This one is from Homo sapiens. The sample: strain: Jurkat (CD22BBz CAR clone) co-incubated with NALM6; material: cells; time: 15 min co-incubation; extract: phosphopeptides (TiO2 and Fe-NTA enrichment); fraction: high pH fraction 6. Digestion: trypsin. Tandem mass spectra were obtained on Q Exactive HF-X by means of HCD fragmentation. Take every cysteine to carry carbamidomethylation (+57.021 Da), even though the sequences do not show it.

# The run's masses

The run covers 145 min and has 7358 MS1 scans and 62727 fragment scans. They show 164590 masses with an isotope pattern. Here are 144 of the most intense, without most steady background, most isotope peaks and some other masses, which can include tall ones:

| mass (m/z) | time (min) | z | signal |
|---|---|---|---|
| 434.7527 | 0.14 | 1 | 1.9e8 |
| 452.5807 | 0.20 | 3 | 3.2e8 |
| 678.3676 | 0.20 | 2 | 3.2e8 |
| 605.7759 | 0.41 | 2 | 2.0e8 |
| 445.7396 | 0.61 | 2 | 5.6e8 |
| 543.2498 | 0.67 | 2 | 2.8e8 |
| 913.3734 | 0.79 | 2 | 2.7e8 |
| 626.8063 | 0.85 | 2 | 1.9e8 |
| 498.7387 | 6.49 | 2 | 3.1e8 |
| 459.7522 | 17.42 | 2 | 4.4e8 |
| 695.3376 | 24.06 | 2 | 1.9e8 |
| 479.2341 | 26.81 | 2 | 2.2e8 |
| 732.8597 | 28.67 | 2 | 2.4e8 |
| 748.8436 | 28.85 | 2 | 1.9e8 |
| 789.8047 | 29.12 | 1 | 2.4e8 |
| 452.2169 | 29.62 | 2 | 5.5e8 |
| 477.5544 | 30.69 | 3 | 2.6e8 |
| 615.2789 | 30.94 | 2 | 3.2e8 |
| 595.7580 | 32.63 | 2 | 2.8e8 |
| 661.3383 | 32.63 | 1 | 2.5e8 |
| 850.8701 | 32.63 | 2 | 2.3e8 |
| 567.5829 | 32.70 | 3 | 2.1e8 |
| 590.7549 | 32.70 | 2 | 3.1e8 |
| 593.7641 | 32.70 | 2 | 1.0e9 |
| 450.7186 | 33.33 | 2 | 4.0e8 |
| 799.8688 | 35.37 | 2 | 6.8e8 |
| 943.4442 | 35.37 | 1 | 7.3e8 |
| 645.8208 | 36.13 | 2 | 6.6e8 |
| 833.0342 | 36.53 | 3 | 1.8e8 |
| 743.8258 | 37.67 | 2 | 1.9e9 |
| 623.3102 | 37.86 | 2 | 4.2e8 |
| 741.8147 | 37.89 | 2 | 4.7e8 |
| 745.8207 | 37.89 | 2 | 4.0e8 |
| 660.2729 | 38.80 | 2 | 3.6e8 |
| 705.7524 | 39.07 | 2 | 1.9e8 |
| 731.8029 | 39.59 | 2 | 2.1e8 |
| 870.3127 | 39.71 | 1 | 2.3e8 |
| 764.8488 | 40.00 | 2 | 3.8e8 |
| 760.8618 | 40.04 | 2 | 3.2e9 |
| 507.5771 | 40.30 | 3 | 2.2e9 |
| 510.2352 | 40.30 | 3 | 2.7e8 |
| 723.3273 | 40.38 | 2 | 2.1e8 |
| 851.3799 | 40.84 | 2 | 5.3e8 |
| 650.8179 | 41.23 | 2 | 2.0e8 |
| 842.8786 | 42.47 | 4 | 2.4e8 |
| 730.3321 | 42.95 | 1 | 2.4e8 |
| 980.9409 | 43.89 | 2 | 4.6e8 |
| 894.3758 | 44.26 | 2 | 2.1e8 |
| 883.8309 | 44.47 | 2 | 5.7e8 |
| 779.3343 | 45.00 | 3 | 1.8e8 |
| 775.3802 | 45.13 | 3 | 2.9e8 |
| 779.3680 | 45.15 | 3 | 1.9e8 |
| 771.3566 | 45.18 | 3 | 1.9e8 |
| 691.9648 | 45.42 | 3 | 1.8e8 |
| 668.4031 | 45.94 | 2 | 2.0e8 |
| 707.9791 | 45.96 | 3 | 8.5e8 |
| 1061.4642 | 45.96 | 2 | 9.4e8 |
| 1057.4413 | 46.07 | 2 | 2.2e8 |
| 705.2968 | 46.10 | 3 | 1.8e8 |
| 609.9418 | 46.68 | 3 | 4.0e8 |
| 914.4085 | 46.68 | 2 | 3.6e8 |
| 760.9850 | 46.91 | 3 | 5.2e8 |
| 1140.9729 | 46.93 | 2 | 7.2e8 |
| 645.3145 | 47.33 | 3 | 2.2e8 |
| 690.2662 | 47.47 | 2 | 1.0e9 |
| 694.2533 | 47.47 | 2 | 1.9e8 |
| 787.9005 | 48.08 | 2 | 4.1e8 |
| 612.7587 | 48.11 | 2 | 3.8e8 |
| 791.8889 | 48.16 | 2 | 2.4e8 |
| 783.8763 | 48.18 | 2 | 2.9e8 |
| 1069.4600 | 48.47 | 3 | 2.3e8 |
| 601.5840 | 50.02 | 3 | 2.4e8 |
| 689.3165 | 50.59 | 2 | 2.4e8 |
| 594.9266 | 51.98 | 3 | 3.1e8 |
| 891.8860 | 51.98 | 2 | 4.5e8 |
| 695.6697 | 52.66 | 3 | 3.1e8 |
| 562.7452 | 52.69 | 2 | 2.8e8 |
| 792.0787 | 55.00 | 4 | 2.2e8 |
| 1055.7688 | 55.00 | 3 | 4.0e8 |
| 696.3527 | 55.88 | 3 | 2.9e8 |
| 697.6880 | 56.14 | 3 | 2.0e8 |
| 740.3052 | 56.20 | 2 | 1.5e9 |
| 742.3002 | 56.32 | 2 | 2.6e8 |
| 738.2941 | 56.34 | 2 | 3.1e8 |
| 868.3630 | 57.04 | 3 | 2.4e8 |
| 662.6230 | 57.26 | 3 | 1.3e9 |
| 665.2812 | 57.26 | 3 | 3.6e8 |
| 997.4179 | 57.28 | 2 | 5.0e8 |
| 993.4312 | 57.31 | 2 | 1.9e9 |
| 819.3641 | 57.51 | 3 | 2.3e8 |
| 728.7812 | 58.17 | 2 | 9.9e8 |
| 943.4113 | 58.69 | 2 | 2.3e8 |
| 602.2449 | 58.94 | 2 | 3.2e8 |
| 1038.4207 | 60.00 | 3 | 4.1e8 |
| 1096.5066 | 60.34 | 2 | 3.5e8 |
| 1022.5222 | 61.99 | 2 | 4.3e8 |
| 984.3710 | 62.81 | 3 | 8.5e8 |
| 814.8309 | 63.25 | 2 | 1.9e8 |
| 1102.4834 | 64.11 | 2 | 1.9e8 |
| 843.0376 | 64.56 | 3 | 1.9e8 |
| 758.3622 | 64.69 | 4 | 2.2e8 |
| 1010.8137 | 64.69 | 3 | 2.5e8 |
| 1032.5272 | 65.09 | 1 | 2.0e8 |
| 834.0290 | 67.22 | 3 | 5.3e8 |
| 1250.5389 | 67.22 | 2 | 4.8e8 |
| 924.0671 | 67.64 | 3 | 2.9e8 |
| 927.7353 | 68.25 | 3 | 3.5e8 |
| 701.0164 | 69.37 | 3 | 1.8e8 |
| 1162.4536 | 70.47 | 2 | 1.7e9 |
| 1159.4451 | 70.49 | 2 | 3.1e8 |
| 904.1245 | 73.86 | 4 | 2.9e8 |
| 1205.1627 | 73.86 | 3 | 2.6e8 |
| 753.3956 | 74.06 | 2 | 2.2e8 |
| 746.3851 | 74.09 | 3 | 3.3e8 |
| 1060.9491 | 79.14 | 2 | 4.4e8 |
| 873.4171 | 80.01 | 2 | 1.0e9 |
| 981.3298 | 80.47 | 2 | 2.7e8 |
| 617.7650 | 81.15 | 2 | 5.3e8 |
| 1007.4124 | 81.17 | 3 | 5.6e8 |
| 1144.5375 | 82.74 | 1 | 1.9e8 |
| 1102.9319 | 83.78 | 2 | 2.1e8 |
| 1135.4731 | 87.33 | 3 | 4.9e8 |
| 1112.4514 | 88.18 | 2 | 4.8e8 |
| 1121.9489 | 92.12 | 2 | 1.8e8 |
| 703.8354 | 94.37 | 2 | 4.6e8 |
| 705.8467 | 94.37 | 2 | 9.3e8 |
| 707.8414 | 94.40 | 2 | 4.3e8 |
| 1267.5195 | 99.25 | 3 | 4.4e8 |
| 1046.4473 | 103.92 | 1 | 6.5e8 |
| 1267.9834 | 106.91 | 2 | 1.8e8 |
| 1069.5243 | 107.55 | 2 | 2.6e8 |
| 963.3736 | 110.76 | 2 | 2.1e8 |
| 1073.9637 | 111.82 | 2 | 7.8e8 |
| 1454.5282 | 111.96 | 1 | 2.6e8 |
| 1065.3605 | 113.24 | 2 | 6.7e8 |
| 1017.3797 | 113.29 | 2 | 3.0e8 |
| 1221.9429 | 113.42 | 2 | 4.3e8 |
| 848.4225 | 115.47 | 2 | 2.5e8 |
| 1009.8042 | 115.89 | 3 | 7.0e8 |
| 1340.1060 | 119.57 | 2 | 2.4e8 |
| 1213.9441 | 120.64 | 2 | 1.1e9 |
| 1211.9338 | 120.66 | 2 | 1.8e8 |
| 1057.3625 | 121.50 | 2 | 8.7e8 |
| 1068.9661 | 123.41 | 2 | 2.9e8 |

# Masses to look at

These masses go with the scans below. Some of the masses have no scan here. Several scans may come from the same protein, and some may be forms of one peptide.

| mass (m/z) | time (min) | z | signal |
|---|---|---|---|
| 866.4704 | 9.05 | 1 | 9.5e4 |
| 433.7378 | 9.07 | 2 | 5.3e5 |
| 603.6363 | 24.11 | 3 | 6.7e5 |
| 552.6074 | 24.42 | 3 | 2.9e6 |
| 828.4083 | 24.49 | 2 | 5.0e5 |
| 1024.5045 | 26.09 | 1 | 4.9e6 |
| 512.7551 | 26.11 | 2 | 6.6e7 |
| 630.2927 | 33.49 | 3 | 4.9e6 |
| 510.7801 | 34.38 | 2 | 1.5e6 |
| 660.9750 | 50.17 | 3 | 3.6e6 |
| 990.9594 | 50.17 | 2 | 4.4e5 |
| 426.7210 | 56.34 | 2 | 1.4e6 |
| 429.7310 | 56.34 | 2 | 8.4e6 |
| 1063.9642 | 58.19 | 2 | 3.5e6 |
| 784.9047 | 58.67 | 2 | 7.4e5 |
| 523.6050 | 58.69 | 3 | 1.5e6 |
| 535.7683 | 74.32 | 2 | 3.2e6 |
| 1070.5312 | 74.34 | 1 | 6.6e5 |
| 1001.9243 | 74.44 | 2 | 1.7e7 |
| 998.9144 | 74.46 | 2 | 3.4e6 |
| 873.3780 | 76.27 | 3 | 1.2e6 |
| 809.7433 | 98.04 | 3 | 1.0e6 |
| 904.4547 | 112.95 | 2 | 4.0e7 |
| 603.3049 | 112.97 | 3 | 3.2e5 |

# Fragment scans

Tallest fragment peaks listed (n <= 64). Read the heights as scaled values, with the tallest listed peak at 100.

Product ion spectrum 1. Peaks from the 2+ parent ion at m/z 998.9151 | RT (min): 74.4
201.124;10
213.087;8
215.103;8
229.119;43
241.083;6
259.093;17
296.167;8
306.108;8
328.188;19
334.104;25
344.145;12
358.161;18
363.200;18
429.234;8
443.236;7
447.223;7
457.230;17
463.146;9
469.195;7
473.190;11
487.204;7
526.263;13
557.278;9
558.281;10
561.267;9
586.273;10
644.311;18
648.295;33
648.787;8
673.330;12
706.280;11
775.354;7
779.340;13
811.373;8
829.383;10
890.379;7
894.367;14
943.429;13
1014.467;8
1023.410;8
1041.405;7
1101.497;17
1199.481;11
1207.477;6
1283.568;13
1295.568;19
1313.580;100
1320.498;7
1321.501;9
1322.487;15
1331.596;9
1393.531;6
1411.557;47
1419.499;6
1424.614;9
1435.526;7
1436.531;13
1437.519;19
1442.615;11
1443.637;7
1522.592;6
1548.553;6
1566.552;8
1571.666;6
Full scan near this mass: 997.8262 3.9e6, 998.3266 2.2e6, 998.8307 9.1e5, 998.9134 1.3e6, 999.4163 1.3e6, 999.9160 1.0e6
Interpreted peaks: 201.124 a2, 213.087 internal PD, 215.103 internal DV, 229.119 b2, 241.083 internal EE-H2O, 259.093 internal EE, 328.188 b3, 344.145 internal DVE, 358.161 internal VEE, 363.200 y3, 429.234 a4, 457.230 b4, 473.190 internal DVEE, 526.263 y4, 558.281 a5, 586.273 b5, 673.330 y5, 706.280 y12++, 829.383 y7-H3PO4, 943.429 y8-H3PO4, 1014.467 y9-H3PO4, 1041.405 y8, 1101.497 y10-H3PO4, 1199.481 y10, 1313.580 y12-H3PO4, 1411.557 y12, 1442.615 y13-H3PO4, 1522.592 y13-H2O, 1571.666 y14-H3PO4
Putative peptide: LDVEEPDSANSS(ph)FYSTR - 65%; LDVEEPDSANS(ph)SFYSTR - 35%
Localization is not certain.
Source protein: Nuclear mitotic apparatus protein 1 (NUMA1, Q14980)

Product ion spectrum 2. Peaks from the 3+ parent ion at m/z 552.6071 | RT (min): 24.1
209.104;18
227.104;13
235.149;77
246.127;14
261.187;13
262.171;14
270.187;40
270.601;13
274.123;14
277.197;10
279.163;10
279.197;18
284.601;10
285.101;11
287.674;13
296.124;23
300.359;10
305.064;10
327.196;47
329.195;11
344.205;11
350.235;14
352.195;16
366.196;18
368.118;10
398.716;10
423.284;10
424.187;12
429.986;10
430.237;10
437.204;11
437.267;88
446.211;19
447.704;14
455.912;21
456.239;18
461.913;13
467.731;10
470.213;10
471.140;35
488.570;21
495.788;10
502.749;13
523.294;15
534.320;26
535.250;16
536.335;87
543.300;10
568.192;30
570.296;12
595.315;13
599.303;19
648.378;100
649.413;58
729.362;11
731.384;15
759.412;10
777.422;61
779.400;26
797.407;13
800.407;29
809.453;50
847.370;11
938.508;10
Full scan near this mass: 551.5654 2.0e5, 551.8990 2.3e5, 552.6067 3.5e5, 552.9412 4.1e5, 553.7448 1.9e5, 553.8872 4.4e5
Interpreted peaks: 261.187 y2-H2O, 262.171 y2-NH3, 270.187 b2, 279.197 y2, 350.235 y3, 424.187 b7++, 437.267 y4, 523.294 b5-H3PO4, 536.335 y5, 809.453 y7, 847.370 b7
Putative peptide: K(+4)HPSS(ph)PECLVSAQK(+4) - 75%; K(+4)HPS(ph)SPECLVSAQK(+4) - 25%
Localization is not certain.
Source protein: Nuclear mitotic apparatus protein 1 (NUMA1, Q14980)

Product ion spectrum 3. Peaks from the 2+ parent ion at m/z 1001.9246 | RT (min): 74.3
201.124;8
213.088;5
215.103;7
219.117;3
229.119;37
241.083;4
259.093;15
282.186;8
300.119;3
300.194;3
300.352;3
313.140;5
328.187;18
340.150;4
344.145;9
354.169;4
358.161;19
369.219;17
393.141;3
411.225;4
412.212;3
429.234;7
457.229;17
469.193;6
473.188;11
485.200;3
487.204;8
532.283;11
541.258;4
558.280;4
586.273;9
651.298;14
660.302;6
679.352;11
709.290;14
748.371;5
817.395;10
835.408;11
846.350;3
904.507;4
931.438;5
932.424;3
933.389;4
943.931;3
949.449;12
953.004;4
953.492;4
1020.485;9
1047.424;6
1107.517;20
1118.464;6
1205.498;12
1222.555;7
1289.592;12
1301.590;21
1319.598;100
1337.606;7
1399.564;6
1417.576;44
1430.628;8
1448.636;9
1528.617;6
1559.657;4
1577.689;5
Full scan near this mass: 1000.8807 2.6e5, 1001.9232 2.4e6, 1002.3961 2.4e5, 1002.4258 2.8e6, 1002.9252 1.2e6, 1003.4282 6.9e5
Interpreted peaks: 201.124 a2, 213.088 internal PD, 215.103 internal DV, 229.119 b2, 241.083 internal EE-H2O, 259.093 internal EE, 282.186 y2, 300.119 internal PDS, 300.194 a3, 328.187 b3, 340.150 internal VEE-H2O, 344.145 internal DVE, 358.161 internal VEE, 369.219 y3, 429.234 a4, 457.229 b4, 473.188 internal DVEE, 485.200 internal PDSAN, 532.283 y4, 558.280 a5, 586.273 b5, 660.302 y12-H3PO4++, 679.352 y5, 709.290 y12++, 748.371 y6-H3PO4, 835.408 y7-H3PO4, 846.350 y6, 933.389 y7, 949.449 y8-H3PO4, 1020.485 y9-H3PO4, 1047.424 y8, 1107.517 y10-H3PO4, 1118.464 y9, 1205.498 y10, 1222.555 y11-H3PO4, 1319.598 y12-H3PO4, 1399.564 y12-H2O, 1417.576 y12, 1448.636 y13-H3PO4, 1528.617 y13-H2O, 1577.689 y14-H3PO4
Putative peptide: LDVEEPDSANSS(ph)FYSTR(+6) - 98%
Source protein: Nuclear mitotic apparatus protein 1 (NUMA1, Q14980)

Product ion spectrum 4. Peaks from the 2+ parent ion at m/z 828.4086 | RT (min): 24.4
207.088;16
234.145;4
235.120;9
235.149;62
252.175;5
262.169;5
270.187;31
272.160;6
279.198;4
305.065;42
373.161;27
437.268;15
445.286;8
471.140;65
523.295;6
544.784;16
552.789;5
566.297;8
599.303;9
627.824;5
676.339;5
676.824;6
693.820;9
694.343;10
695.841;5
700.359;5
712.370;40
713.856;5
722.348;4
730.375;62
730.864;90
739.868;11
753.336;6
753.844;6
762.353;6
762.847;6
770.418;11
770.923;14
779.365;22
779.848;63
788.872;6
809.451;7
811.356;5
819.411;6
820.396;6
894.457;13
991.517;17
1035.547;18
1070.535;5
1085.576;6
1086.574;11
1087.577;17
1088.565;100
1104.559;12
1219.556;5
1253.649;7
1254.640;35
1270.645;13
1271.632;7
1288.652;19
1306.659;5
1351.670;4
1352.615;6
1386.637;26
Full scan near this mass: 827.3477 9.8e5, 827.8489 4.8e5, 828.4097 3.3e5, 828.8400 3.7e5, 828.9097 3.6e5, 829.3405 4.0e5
Interpreted peaks: 252.175 b2-H2O, 262.169 y2-NH3, 270.187 b2, 279.198 y2, 437.268 y4, 523.295 b5-H3PO4, 552.789 y10-H3PO4++, 693.820 y12++, 753.336 b13++, 753.844 y13-NH3++, 762.353 y13++, 809.451 y7, 819.411 parent-H2O++, 1035.547 y9, 1104.559 y10-H3PO4, 1219.556 b10, 1288.652 y12-H3PO4, 1386.637 y12
Putative peptide: K(+4)HPSS(ph)PECLVSAQK(+4) - 90%; K(+4)HPS(ph)SPECLVSAQK(+4) - 5%
Localization is not certain.
Source protein: Nuclear mitotic apparatus protein 1 (NUMA1, Q14980)

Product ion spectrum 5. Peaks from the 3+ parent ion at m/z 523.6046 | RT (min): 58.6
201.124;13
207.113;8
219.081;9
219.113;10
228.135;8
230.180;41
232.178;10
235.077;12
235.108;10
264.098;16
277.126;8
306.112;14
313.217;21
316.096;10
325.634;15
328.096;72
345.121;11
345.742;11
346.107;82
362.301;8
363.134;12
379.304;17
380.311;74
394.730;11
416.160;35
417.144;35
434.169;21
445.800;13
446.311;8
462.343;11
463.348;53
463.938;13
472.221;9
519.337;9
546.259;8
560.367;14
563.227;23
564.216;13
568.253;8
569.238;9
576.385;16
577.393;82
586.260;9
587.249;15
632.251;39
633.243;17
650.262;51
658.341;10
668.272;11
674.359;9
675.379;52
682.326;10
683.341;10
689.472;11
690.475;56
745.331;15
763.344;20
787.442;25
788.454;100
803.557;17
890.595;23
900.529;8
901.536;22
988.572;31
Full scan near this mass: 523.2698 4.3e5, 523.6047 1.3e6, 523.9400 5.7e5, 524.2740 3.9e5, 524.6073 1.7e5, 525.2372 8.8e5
Interpreted peaks: 201.124 internal SI, 207.113 internal FS-CO, 219.081 internal M(ox)A, 219.113 internal AF, 228.135 internal LN, 230.180 internal PK(+4), 232.178 y4-H3PO4++, 235.077 internal SM(ox), 235.108 internal FS, 306.112 internal SM(ox)A, 345.121 b3-H2O, 345.742 y6-H3PO4++, 346.107 b3-NH3, 362.301 y3-H2O, 363.134 b3, 380.311 y3, 394.730 y6++, 416.160 b4-H2O, 417.144 b4-NH3, 434.169 b4, 445.800 y8-H3PO4++, 463.348 y4-H3PO4, 519.337 y9-H3PO4++, 563.227 b5-H2O, 564.216 b5-NH3, 577.393 y5-H3PO4, 650.262 b6-H2O, 658.341 y5-NH3, 668.272 b6, 690.475 y6-H3PO4, 763.344 b7-H2O, 788.454 y6, 803.557 y7-H3PO4, 890.595 y8-H3PO4, 901.536 y7, 988.572 y8
Putative peptide: QSM(ox)AFSILNT(ph)PK(+4)K(+4) - 99%
Source protein: Nuclear mitotic apparatus protein 1 (NUMA1, Q14980)

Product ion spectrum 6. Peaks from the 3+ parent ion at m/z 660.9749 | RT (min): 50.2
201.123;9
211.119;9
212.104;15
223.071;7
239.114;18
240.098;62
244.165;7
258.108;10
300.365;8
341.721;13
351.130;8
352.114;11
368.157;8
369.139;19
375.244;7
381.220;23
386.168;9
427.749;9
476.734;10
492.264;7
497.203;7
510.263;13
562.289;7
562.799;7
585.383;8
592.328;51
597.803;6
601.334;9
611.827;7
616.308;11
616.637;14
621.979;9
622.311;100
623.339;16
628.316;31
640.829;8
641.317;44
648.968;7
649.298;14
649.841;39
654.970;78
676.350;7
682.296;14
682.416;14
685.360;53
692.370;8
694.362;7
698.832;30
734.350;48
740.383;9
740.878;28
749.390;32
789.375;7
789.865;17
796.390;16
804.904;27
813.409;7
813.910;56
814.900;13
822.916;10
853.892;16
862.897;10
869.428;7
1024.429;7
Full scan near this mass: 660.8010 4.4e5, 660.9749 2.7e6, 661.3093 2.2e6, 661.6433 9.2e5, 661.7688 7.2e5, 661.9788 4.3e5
Interpreted peaks: 201.123 internal SL, 239.114 b2-H2O, 240.098 b2-NH3, 258.108 internal QE, 368.157 b3-H2O, 369.139 b3-NH3, 381.220 y3, 386.168 b3, 427.749 y7-H3PO4++, 476.734 y7++, 497.203 b4-NH3, 510.263 y4, 592.328 y10-H3PO4++, 597.803 y9++, 628.316 parent-H3PO4+++, 641.317 y10++, 649.841 y11-H3PO4++, 654.970 parent-H2O+++, 685.360 y12-H3PO4++, 692.370 y6-H3PO4, 698.832 y11++, 734.350 y12++, 749.390 y13-H3PO4++, 789.375 y13-H2O++, 789.865 y13-NH3++, 813.910 y14-H3PO4++, 853.892 y14-H2O++, 862.897 y14++
Putative peptide: QQEQADSLER(+6)S(ph)LEAER(+6) - 99%
Source protein: Nuclear mitotic apparatus protein 1 (NUMA1, Q14980)

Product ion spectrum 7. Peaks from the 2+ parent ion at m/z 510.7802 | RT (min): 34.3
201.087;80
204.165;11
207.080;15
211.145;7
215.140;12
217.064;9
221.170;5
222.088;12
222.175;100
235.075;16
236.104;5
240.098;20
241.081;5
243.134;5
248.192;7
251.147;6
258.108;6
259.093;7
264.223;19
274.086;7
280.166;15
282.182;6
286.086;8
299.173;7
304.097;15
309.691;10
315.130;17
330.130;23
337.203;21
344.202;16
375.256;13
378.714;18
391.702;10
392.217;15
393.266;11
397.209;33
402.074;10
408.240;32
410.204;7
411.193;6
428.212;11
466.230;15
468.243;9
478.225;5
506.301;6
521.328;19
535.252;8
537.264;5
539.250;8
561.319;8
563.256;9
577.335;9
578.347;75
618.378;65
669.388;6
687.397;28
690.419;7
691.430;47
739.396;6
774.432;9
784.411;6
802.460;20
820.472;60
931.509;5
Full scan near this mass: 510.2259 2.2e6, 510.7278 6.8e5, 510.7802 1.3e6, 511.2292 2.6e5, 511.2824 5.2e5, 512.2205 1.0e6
Interpreted peaks: 201.087 b2, 264.223 y2, 299.173 internal LGQ, 315.130 internal GQE, 330.130 b3, 375.256 y3-H2O, 393.266 y3, 428.212 internal ELGQ, 521.328 y4, 561.319 y5-NH3, 578.347 y5, 691.430 y6, 802.460 y7-H2O, 820.472 y7, 931.509 y8-H2O
Putative peptide: AEELGQELK(+4) - 99%
Source protein: Nuclear mitotic apparatus protein 1 (NUMA1, Q14980)

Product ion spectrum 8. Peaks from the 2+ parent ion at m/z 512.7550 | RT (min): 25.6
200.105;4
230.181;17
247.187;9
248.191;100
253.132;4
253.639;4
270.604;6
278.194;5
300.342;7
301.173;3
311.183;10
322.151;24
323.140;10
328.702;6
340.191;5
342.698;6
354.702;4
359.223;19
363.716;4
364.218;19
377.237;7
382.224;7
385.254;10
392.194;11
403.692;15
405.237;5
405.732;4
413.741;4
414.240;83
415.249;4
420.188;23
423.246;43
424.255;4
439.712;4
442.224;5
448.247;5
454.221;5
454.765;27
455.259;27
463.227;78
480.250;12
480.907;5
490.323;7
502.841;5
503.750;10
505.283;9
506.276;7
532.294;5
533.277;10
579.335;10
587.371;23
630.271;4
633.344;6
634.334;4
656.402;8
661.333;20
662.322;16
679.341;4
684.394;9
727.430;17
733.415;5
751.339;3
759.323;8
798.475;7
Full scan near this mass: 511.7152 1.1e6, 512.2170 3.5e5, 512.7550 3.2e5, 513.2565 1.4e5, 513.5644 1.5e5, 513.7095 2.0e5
Interpreted peaks: 200.105 b2, 230.181 y2-H2O, 248.191 y2, 253.132 b3-H2O, 328.702 y6-H3PO4++, 340.191 internal PLE, 359.223 y3-H2O, 364.218 y7-H3PO4++, 377.237 y3, 490.323 y4, 503.750 parent-H2O++, 587.371 y5, 630.271 b6-H2O, 656.402 y6-H3PO4, 679.341 b7-H3PO4, 727.430 y7-H3PO4, 759.323 b7-H2O, 798.475 y8-H3PO4
Putative peptide: QAAS(ph)PLEPK(+4) - 99%
Source protein: Nuclear mitotic apparatus protein 1 (NUMA1, Q14980)

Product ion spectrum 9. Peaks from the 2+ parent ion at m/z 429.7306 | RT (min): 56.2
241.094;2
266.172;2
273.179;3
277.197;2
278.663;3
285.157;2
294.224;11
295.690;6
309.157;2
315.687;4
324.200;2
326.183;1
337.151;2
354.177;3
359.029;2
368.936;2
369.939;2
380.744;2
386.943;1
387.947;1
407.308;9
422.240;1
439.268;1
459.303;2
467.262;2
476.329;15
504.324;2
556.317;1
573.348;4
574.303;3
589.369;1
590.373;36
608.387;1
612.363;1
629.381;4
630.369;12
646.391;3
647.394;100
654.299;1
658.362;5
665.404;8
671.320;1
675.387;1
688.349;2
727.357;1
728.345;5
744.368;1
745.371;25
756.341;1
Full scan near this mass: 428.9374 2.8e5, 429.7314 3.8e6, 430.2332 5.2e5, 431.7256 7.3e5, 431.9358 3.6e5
Interpreted peaks: 277.197 y2-NH3, 285.157 b3, 294.224 y2, 295.690 y5-H3PO4++, 324.200 y6-H3PO4++, 354.177 b4-H3PO4, 380.744 parent-H3PO4++, 407.308 y3, 467.262 b5-H3PO4, 476.329 y4-H3PO4, 574.303 y4, 590.373 y5-H3PO4, 647.394 y6-H3PO4, 671.320 y5-NH3, 688.349 y5, 727.357 y6-H2O, 728.345 y6-NH3, 745.371 y6
Putative peptide: LGNS(ph)LLR(+6) - 99%
Source protein: Nuclear mitotic apparatus protein 1 (NUMA1, Q14980)

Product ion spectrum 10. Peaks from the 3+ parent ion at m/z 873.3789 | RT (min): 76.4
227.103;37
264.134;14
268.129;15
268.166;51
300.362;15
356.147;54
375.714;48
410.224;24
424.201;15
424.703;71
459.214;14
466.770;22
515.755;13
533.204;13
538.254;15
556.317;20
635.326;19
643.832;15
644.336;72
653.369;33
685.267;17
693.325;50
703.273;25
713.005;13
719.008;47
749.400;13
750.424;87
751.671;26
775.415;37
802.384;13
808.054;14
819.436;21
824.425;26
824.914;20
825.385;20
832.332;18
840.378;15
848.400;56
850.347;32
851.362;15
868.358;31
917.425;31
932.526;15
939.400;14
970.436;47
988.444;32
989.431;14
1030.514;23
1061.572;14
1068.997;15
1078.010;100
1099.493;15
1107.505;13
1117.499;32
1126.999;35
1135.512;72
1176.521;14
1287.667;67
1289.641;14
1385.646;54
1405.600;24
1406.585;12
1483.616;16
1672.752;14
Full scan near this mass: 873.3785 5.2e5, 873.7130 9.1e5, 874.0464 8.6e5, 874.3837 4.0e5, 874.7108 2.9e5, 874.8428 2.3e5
Interpreted peaks: 227.103 internal PE, 268.166 b3, 356.147 internal PEE, 375.714 y7-H3PO4++, 424.703 y7++, 459.214 y8-H3PO4++, 515.755 y9-H3PO4++, 533.204 internal PSTCS, 556.317 y5-H3PO4, 653.369 y6-H3PO4, 693.325 y12-H3PO4++, 750.424 y7-H3PO4, 848.400 y7, 917.425 y8-H3PO4, 970.436 b10-H2O, 988.444 b10, 1030.514 y9-H3PO4, 1117.499 b11-H2O, 1126.999 y20-H3PO4++, 1135.512 b11, 1385.646 y12-H3PO4, 1483.616 y12, 1672.752 b16-H3PO4
Putative peptide: APVPSTCSSTFPEELS(ph)PPS(ph)HQAK(+4) - 90%
Source protein: Nuclear mitotic apparatus protein 1 (NUMA1, Q14980)

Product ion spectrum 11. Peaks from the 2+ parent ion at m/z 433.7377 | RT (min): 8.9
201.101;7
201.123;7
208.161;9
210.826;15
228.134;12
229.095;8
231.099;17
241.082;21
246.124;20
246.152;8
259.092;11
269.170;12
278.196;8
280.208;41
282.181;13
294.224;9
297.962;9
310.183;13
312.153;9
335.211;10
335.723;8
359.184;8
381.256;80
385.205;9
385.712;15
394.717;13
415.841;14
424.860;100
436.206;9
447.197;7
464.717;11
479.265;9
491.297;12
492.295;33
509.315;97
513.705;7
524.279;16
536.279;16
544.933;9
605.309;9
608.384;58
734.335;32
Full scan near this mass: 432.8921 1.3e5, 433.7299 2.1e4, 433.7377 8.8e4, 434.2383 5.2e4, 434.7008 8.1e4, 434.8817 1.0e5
Interpreted peaks: 201.123 internal SL, 228.134 internal VQ, 231.099 a2, 241.082 b2-H2O, 259.092 b2, 294.224 y2, 381.256 y3, 509.315 y4, 608.384 y5
Putative peptide: EEVQSLR(+6) - 98%
Source protein: Nuclear mitotic apparatus protein 1 (NUMA1, Q14980)

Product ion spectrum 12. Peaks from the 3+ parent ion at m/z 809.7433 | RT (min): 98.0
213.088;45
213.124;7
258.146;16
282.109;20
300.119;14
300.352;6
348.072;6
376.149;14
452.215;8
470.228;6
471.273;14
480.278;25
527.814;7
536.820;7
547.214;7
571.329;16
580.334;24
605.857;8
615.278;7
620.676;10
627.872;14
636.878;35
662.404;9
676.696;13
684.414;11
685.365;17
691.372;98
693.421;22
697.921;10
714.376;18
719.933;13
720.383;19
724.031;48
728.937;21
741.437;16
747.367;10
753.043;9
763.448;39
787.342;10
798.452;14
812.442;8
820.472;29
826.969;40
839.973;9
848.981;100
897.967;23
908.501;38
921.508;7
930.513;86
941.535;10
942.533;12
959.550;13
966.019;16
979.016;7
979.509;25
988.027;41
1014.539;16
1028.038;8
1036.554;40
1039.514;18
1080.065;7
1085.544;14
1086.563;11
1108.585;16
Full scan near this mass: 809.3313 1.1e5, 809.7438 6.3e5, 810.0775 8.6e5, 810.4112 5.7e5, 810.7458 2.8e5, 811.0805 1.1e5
Interpreted peaks: 213.088 internal PD, 258.146 b3, 282.109 internal SPD-H2O, 300.119 internal SPD, 376.149 internal PDY, 452.215 b5-H2O, 470.228 b5, 471.273 y8-H2O++, 527.814 y9-H2O++, 536.820 y9++, 547.214 internal PDYGN, 571.329 y10-H2O++, 580.334 y10++, 615.278 b6-H2O, 627.872 y11-H2O++, 636.878 y11++, 684.414 y12-H2O++, 693.421 y12++, 719.933 y13-H2O++, 724.031 y19+++, 728.937 y13++, 753.043 y20+++, 763.448 y14-H3PO4++, 812.442 y14++, 820.472 y15-H3PO4++, 848.981 y16-H3PO4++, 897.967 y16++, 930.513 y17-H3PO4++, 941.535 y8-H2O, 942.533 y8-NH3, 959.550 y8, 979.509 y17++, 988.027 y18-H3PO4++, 1036.554 y19-H3PO4++, 1080.065 y20-H3PO4++, 1085.544 y19++, 1108.585 y21-H3PO4++
Putative peptide: LGSPDYGNS(ph)ALLSLPGYR(+6)PTTR(+6) - 75%; LGSPDYGNSALLS(ph)LPGYR(+6)PTTR(+6) - 20%
Localization is not certain.
Source protein: Nuclear mitotic apparatus protein 1 (NUMA1, Q14980)

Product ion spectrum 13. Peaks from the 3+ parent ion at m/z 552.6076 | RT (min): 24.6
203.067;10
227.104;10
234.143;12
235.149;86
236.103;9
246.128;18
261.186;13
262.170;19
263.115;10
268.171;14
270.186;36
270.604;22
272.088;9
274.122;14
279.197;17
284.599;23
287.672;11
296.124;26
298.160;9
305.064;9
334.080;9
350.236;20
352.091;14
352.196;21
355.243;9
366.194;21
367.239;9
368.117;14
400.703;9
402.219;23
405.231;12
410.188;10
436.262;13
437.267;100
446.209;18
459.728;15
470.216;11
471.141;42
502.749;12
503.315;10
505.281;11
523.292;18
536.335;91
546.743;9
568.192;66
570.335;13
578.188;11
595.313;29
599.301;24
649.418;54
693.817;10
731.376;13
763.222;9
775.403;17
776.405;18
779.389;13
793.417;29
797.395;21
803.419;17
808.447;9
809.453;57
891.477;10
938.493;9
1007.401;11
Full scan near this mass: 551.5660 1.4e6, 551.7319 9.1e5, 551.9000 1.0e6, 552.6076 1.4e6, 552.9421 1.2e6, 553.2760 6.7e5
The same neutral mass as scan 4, at another charge and at about the same time. Shared peaks include scan 4's b2, y2, y4, y7 and y12++.
Interpreted peaks: 261.186 y2-H2O, 262.170 y2-NH3, 270.186 b2, 279.197 y2, 334.080 internal PSS(ph)-H2O, 350.236 y3, 352.091 internal PSS(ph), 367.239 b3, 405.231 y7++, 436.262 b4-H2O, 437.267 y4, 523.292 b5-H3PO4, 536.335 y5, 578.188 internal PSS(ph)PE, 649.418 y6, 693.817 y12++, 809.453 y7, 938.493 y8, 1007.401 b8
Putative peptide: K(+4)HPSS(ph)PECLVSAQK(+4) - 70%; K(+4)HPS(ph)SPECLVSAQK(+4) - 25%
Localization is not certain.
Source protein: Nuclear mitotic apparatus protein 1 (NUMA1, Q14980)

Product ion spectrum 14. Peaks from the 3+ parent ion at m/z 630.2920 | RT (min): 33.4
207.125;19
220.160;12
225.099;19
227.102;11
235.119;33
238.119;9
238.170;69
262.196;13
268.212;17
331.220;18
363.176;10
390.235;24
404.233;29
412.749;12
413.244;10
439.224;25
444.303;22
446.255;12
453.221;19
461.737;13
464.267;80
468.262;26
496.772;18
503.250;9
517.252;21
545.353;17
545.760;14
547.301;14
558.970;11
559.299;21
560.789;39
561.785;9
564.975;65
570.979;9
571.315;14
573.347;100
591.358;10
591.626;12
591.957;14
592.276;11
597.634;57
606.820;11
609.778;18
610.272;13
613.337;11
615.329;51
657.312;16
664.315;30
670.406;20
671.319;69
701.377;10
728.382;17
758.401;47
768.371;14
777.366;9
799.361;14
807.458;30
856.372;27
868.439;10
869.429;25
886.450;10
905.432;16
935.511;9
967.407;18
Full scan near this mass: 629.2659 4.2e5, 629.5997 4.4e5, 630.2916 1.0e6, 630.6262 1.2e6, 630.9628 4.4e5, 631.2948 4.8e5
Interpreted peaks: 207.125 internal PH-CO, 220.160 y2-H2O, 227.102 internal EP, 235.119 internal PH, 238.170 y2, 262.196 b2, 331.220 b3-H3PO4, 363.176 internal PHQ, 404.233 b7-H3PO4++, 444.303 b4-H3PO4, 446.255 y4-H2O, 453.221 b7++, 464.267 y4, 468.262 b8-H3PO4++, 496.772 b9-H3PO4++, 517.252 b8++, 545.760 b9++, 547.301 y5-H3PO4, 560.789 y11-H3PO4++, 573.347 b5-H3PO4, 597.634 parent-H3PO4+++, 609.778 y11++, 664.315 b12-H3PO4++, 670.406 b6-H3PO4, 671.319 b5, 701.377 y7-H3PO4, 758.401 y8-H3PO4, 768.371 b6, 777.366 b14-H3PO4++, 799.361 y7, 807.458 b7-H3PO4, 856.372 y8, 886.450 y9-H3PO4, 905.432 b7, 935.511 b8-H3PO4, 967.407 y9-NH3
Putative peptide: R(+6)VS(ph)LEPHQGPGT(ph)PESK(+4) - 99%
Source protein: Nuclear mitotic apparatus protein 1 (NUMA1, Q14980)

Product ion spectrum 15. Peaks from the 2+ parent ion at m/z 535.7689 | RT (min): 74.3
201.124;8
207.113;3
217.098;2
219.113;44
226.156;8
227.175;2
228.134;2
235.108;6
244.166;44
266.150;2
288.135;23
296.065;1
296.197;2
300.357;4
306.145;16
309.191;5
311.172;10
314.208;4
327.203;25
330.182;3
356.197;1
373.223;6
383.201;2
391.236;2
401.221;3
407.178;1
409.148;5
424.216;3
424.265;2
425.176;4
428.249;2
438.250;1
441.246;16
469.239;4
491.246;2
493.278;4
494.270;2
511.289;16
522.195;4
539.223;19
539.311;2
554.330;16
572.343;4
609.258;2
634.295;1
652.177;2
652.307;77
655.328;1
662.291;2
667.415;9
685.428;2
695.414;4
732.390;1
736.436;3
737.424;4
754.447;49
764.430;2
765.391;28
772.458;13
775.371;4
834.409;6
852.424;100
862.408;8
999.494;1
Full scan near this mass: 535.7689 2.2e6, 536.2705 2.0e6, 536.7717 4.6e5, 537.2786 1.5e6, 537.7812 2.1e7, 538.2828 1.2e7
Interpreted peaks: 201.124 internal SI, 207.113 internal FS-CO, 217.098 internal FS-H2O, 219.113 b2, 226.156 y2-H2O, 227.175 internal IL, 228.134 internal LN, 235.108 internal FS, 244.166 y2, 288.135 b3-H2O, 296.065 internal NT(ph), 296.197 internal SIL-H2O, 306.145 b3, 314.208 internal SIL, 327.203 y3-H3PO4, 383.201 y6++, 401.221 b4-H2O, 409.148 internal LNT(ph), 425.176 y3, 428.249 internal SILN, 441.246 y4-H3PO4, 491.246 y8-H2O++, 522.195 y4-NH3, 539.223 y4, 554.330 y5-H3PO4, 634.295 y5-H2O, 652.307 y5, 667.415 y6-H3PO4, 754.447 y7-H3PO4, 765.391 y6, 834.409 y7-H2O, 852.424 y7, 999.494 y8
Putative peptide: AFSILNT(ph)PK - 99%
Source protein: Nuclear mitotic apparatus protein 1 (NUMA1, Q14980)

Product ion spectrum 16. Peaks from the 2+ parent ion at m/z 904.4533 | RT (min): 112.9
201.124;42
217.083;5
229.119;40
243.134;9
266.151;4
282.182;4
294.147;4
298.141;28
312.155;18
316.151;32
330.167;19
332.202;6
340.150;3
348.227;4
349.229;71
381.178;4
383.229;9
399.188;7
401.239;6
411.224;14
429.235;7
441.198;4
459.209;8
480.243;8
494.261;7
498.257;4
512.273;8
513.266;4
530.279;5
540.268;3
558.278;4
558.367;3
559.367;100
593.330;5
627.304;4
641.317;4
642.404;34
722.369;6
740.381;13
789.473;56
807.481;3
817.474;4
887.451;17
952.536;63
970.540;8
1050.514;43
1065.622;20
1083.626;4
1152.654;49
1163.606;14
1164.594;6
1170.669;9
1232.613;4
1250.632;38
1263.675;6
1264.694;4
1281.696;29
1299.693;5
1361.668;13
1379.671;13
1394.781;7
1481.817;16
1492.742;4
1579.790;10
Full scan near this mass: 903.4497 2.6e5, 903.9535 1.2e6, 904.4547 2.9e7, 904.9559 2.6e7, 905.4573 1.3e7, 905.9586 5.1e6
Interpreted peaks: 201.124 a2, 217.083 internal ES, 229.119 b2, 243.134 internal LE, 282.182 internal IPA, 298.141 b3-H2O, 312.155 internal ESL-H2O, 316.151 b3, 330.167 internal ESL, 332.202 y3-NH3, 349.229 y3, 401.239 a4, 411.224 b4-H2O, 429.235 b4, 459.209 internal ESLE, 530.279 a5, 540.268 b5-H2O, 558.278 b5, 559.367 y5, 627.304 b6-H2O, 642.404 y6-H3PO4, 722.369 y6-H2O, 740.381 y6, 789.473 y7-H3PO4, 887.451 y7, 952.536 y8-H3PO4, 1050.514 y8, 1065.622 y9-H3PO4, 1152.654 y10-H3PO4, 1163.606 y9, 1232.613 y10-H2O, 1250.632 y10, 1281.696 y11-H3PO4, 1361.668 y11-H2O, 1379.671 y11, 1394.781 y12-H3PO4, 1481.817 y13-H3PO4, 1579.790 y13
Putative peptide: VESLESLYFT(ph)PIPAR(+6) - 99%
Source protein: Nuclear mitotic apparatus protein 1 (NUMA1, Q14980)

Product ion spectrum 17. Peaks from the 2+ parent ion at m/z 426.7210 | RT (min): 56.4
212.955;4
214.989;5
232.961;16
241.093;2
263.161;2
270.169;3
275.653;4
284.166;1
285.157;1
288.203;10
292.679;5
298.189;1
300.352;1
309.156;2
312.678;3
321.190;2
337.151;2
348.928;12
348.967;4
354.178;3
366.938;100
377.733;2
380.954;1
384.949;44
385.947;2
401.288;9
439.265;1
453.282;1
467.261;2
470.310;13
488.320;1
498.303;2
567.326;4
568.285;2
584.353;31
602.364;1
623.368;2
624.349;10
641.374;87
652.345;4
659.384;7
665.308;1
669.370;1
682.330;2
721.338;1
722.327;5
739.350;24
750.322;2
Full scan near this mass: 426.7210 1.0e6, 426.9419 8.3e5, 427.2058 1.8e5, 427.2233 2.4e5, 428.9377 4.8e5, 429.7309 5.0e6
Against scan 9, the neutral mass is about 6.02 Da lighter. Recurring here: scan 9's b3. Moved by the same mass: scan 9's y2 to 288.203, y3 to 401.288, y4 to 568.285, y5 to 682.330, y6 to 739.350.
Interpreted peaks: 285.157 b3, 288.203 y2, 292.679 y5-H3PO4++, 321.190 y6-H3PO4++, 354.178 b4-H3PO4, 377.733 parent-H3PO4++, 401.288 y3, 467.261 b5-H3PO4, 470.310 y4-H3PO4, 568.285 y4, 584.353 y5-H3PO4, 641.374 y6-H3PO4, 665.308 y5-NH3, 682.330 y5, 721.338 y6-H2O, 722.327 y6-NH3, 739.350 y6
Putative peptide: LGNS(ph)LLR - 98%
Source protein: Nuclear mitotic apparatus protein 1 (NUMA1, Q14980)

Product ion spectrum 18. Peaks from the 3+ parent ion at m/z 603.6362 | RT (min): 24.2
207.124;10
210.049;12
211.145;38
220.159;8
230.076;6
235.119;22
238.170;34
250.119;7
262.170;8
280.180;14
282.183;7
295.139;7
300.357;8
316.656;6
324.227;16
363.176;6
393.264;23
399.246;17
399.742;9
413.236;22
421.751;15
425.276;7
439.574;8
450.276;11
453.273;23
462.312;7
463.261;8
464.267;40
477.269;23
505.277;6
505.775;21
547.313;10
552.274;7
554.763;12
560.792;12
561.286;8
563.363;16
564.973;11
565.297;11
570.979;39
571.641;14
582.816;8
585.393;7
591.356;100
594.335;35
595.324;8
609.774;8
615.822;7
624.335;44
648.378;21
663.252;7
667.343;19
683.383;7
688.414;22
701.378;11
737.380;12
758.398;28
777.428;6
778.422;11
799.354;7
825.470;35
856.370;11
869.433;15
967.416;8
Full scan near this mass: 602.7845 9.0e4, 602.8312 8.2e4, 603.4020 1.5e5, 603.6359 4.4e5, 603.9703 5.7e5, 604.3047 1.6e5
Relative to scan 14, the neutral mass is about 79.97 Da lighter. The peaks in common include scan 14's y2, y4, y7, y8 and y11++. Moved by the same mass, divided by the ion's charge: scan 14's b5 to 591.356, b6 to 688.414, b7 to 825.470, b7++ to 413.236, b8++ to 477.269.
Interpreted peaks: 207.124 internal PH-CO, 220.159 y2-H2O, 235.119 internal PH, 238.170 y2, 363.176 internal PHQ, 413.236 b7++, 462.312 b4, 464.267 y4, 477.269 b8++, 505.775 b9++, 547.313 y5-H3PO4, 560.792 y11-H3PO4++, 563.363 a5, 570.979 parent-H3PO4+++, 582.816 b11++, 591.356 b5, 609.774 y11++, 624.335 b12-H3PO4++, 688.414 b6, 701.378 y7-H3PO4, 737.380 b14-H3PO4++, 758.398 y8-H3PO4, 799.354 y7, 825.470 b7, 856.370 y8, 967.416 y9-NH3
Putative peptide: R(+6)VSLEPHQGPGT(ph)PESK(+4) - 99%
Source protein: Nuclear mitotic apparatus protein 1 (NUMA1, Q14980)

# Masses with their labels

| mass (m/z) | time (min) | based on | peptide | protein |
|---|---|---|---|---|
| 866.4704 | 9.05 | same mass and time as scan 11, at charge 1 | EEVQSLR(+6) | NUMA1 |
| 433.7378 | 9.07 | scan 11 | EEVQSLR(+6) | NUMA1 |
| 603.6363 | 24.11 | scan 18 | R(+6)VSLEPHQGPGT(ph)PESK(+4) | NUMA1 |
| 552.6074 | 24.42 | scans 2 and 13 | K(+4)HPSS(ph)PECLVSAQK(+4) (site uncertain) | NUMA1 |
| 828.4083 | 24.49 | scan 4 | K(+4)HPSS(ph)PECLVSAQK(+4) (site uncertain) | NUMA1 |
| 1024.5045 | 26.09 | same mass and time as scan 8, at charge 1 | QAAS(ph)PLEPK(+4) | NUMA1 |
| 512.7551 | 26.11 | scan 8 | QAAS(ph)PLEPK(+4) | NUMA1 |
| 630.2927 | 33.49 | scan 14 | R(+6)VS(ph)LEPHQGPGT(ph)PESK(+4) | NUMA1 |
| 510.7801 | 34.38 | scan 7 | AEELGQELK(+4) | NUMA1 |
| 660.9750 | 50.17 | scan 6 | QQEQADSLER(+6)S(ph)LEAER(+6) | NUMA1 |
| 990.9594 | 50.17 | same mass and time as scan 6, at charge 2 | QQEQADSLER(+6)S(ph)LEAER(+6) | NUMA1 |
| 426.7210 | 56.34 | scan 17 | LGNS(ph)LLR | NUMA1 |
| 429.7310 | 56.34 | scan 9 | LGNS(ph)LLR(+6) | NUMA1 |
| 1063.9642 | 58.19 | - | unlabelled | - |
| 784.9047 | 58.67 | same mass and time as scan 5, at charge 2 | QSM(ox)AFSILNT(ph)PK(+4)K(+4) | NUMA1 |
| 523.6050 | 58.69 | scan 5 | QSM(ox)AFSILNT(ph)PK(+4)K(+4) | NUMA1 |
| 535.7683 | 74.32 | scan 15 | AFSILNT(ph)PK | NUMA1 |
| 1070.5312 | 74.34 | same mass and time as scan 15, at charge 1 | AFSILNT(ph)PK | NUMA1 |
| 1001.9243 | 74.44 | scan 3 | LDVEEPDSANSS(ph)FYSTR(+6) | NUMA1 |
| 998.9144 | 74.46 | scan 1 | LDVEEPDSANSS(ph)FYSTR (site uncertain) | NUMA1 |
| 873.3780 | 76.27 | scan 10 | APVPSTCSSTFPEELS(ph)PPS(ph)HQAK(+4) | NUMA1 |
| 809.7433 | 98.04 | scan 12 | LGSPDYGNS(ph)ALLSLPGYR(+6)PTTR(+6) (site uncertain) | NUMA1 |
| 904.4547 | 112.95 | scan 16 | VESLESLYFT(ph)PIPAR(+6) | NUMA1 |
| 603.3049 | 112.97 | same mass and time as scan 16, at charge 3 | VESLESLYFT(ph)PIPAR(+6) | NUMA1 |

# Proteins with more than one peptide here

- Scans 1, 2, 3, 4, 5, 6, 7, 8, 9, 10, 11, 12, 13, 14, 15, 16, 17 and 18: 13 peptides of Nuclear mitotic apparatus protein 1 (NUMA1, Q14980). These scans cover residues 73-86, 154-176, 268-276, 1139-1154, 1292-1298, 1322-1330, 1767-1781, 1823-1839, 1860-1881, 1989-2004 and 2046-2065 of its 2115 residues.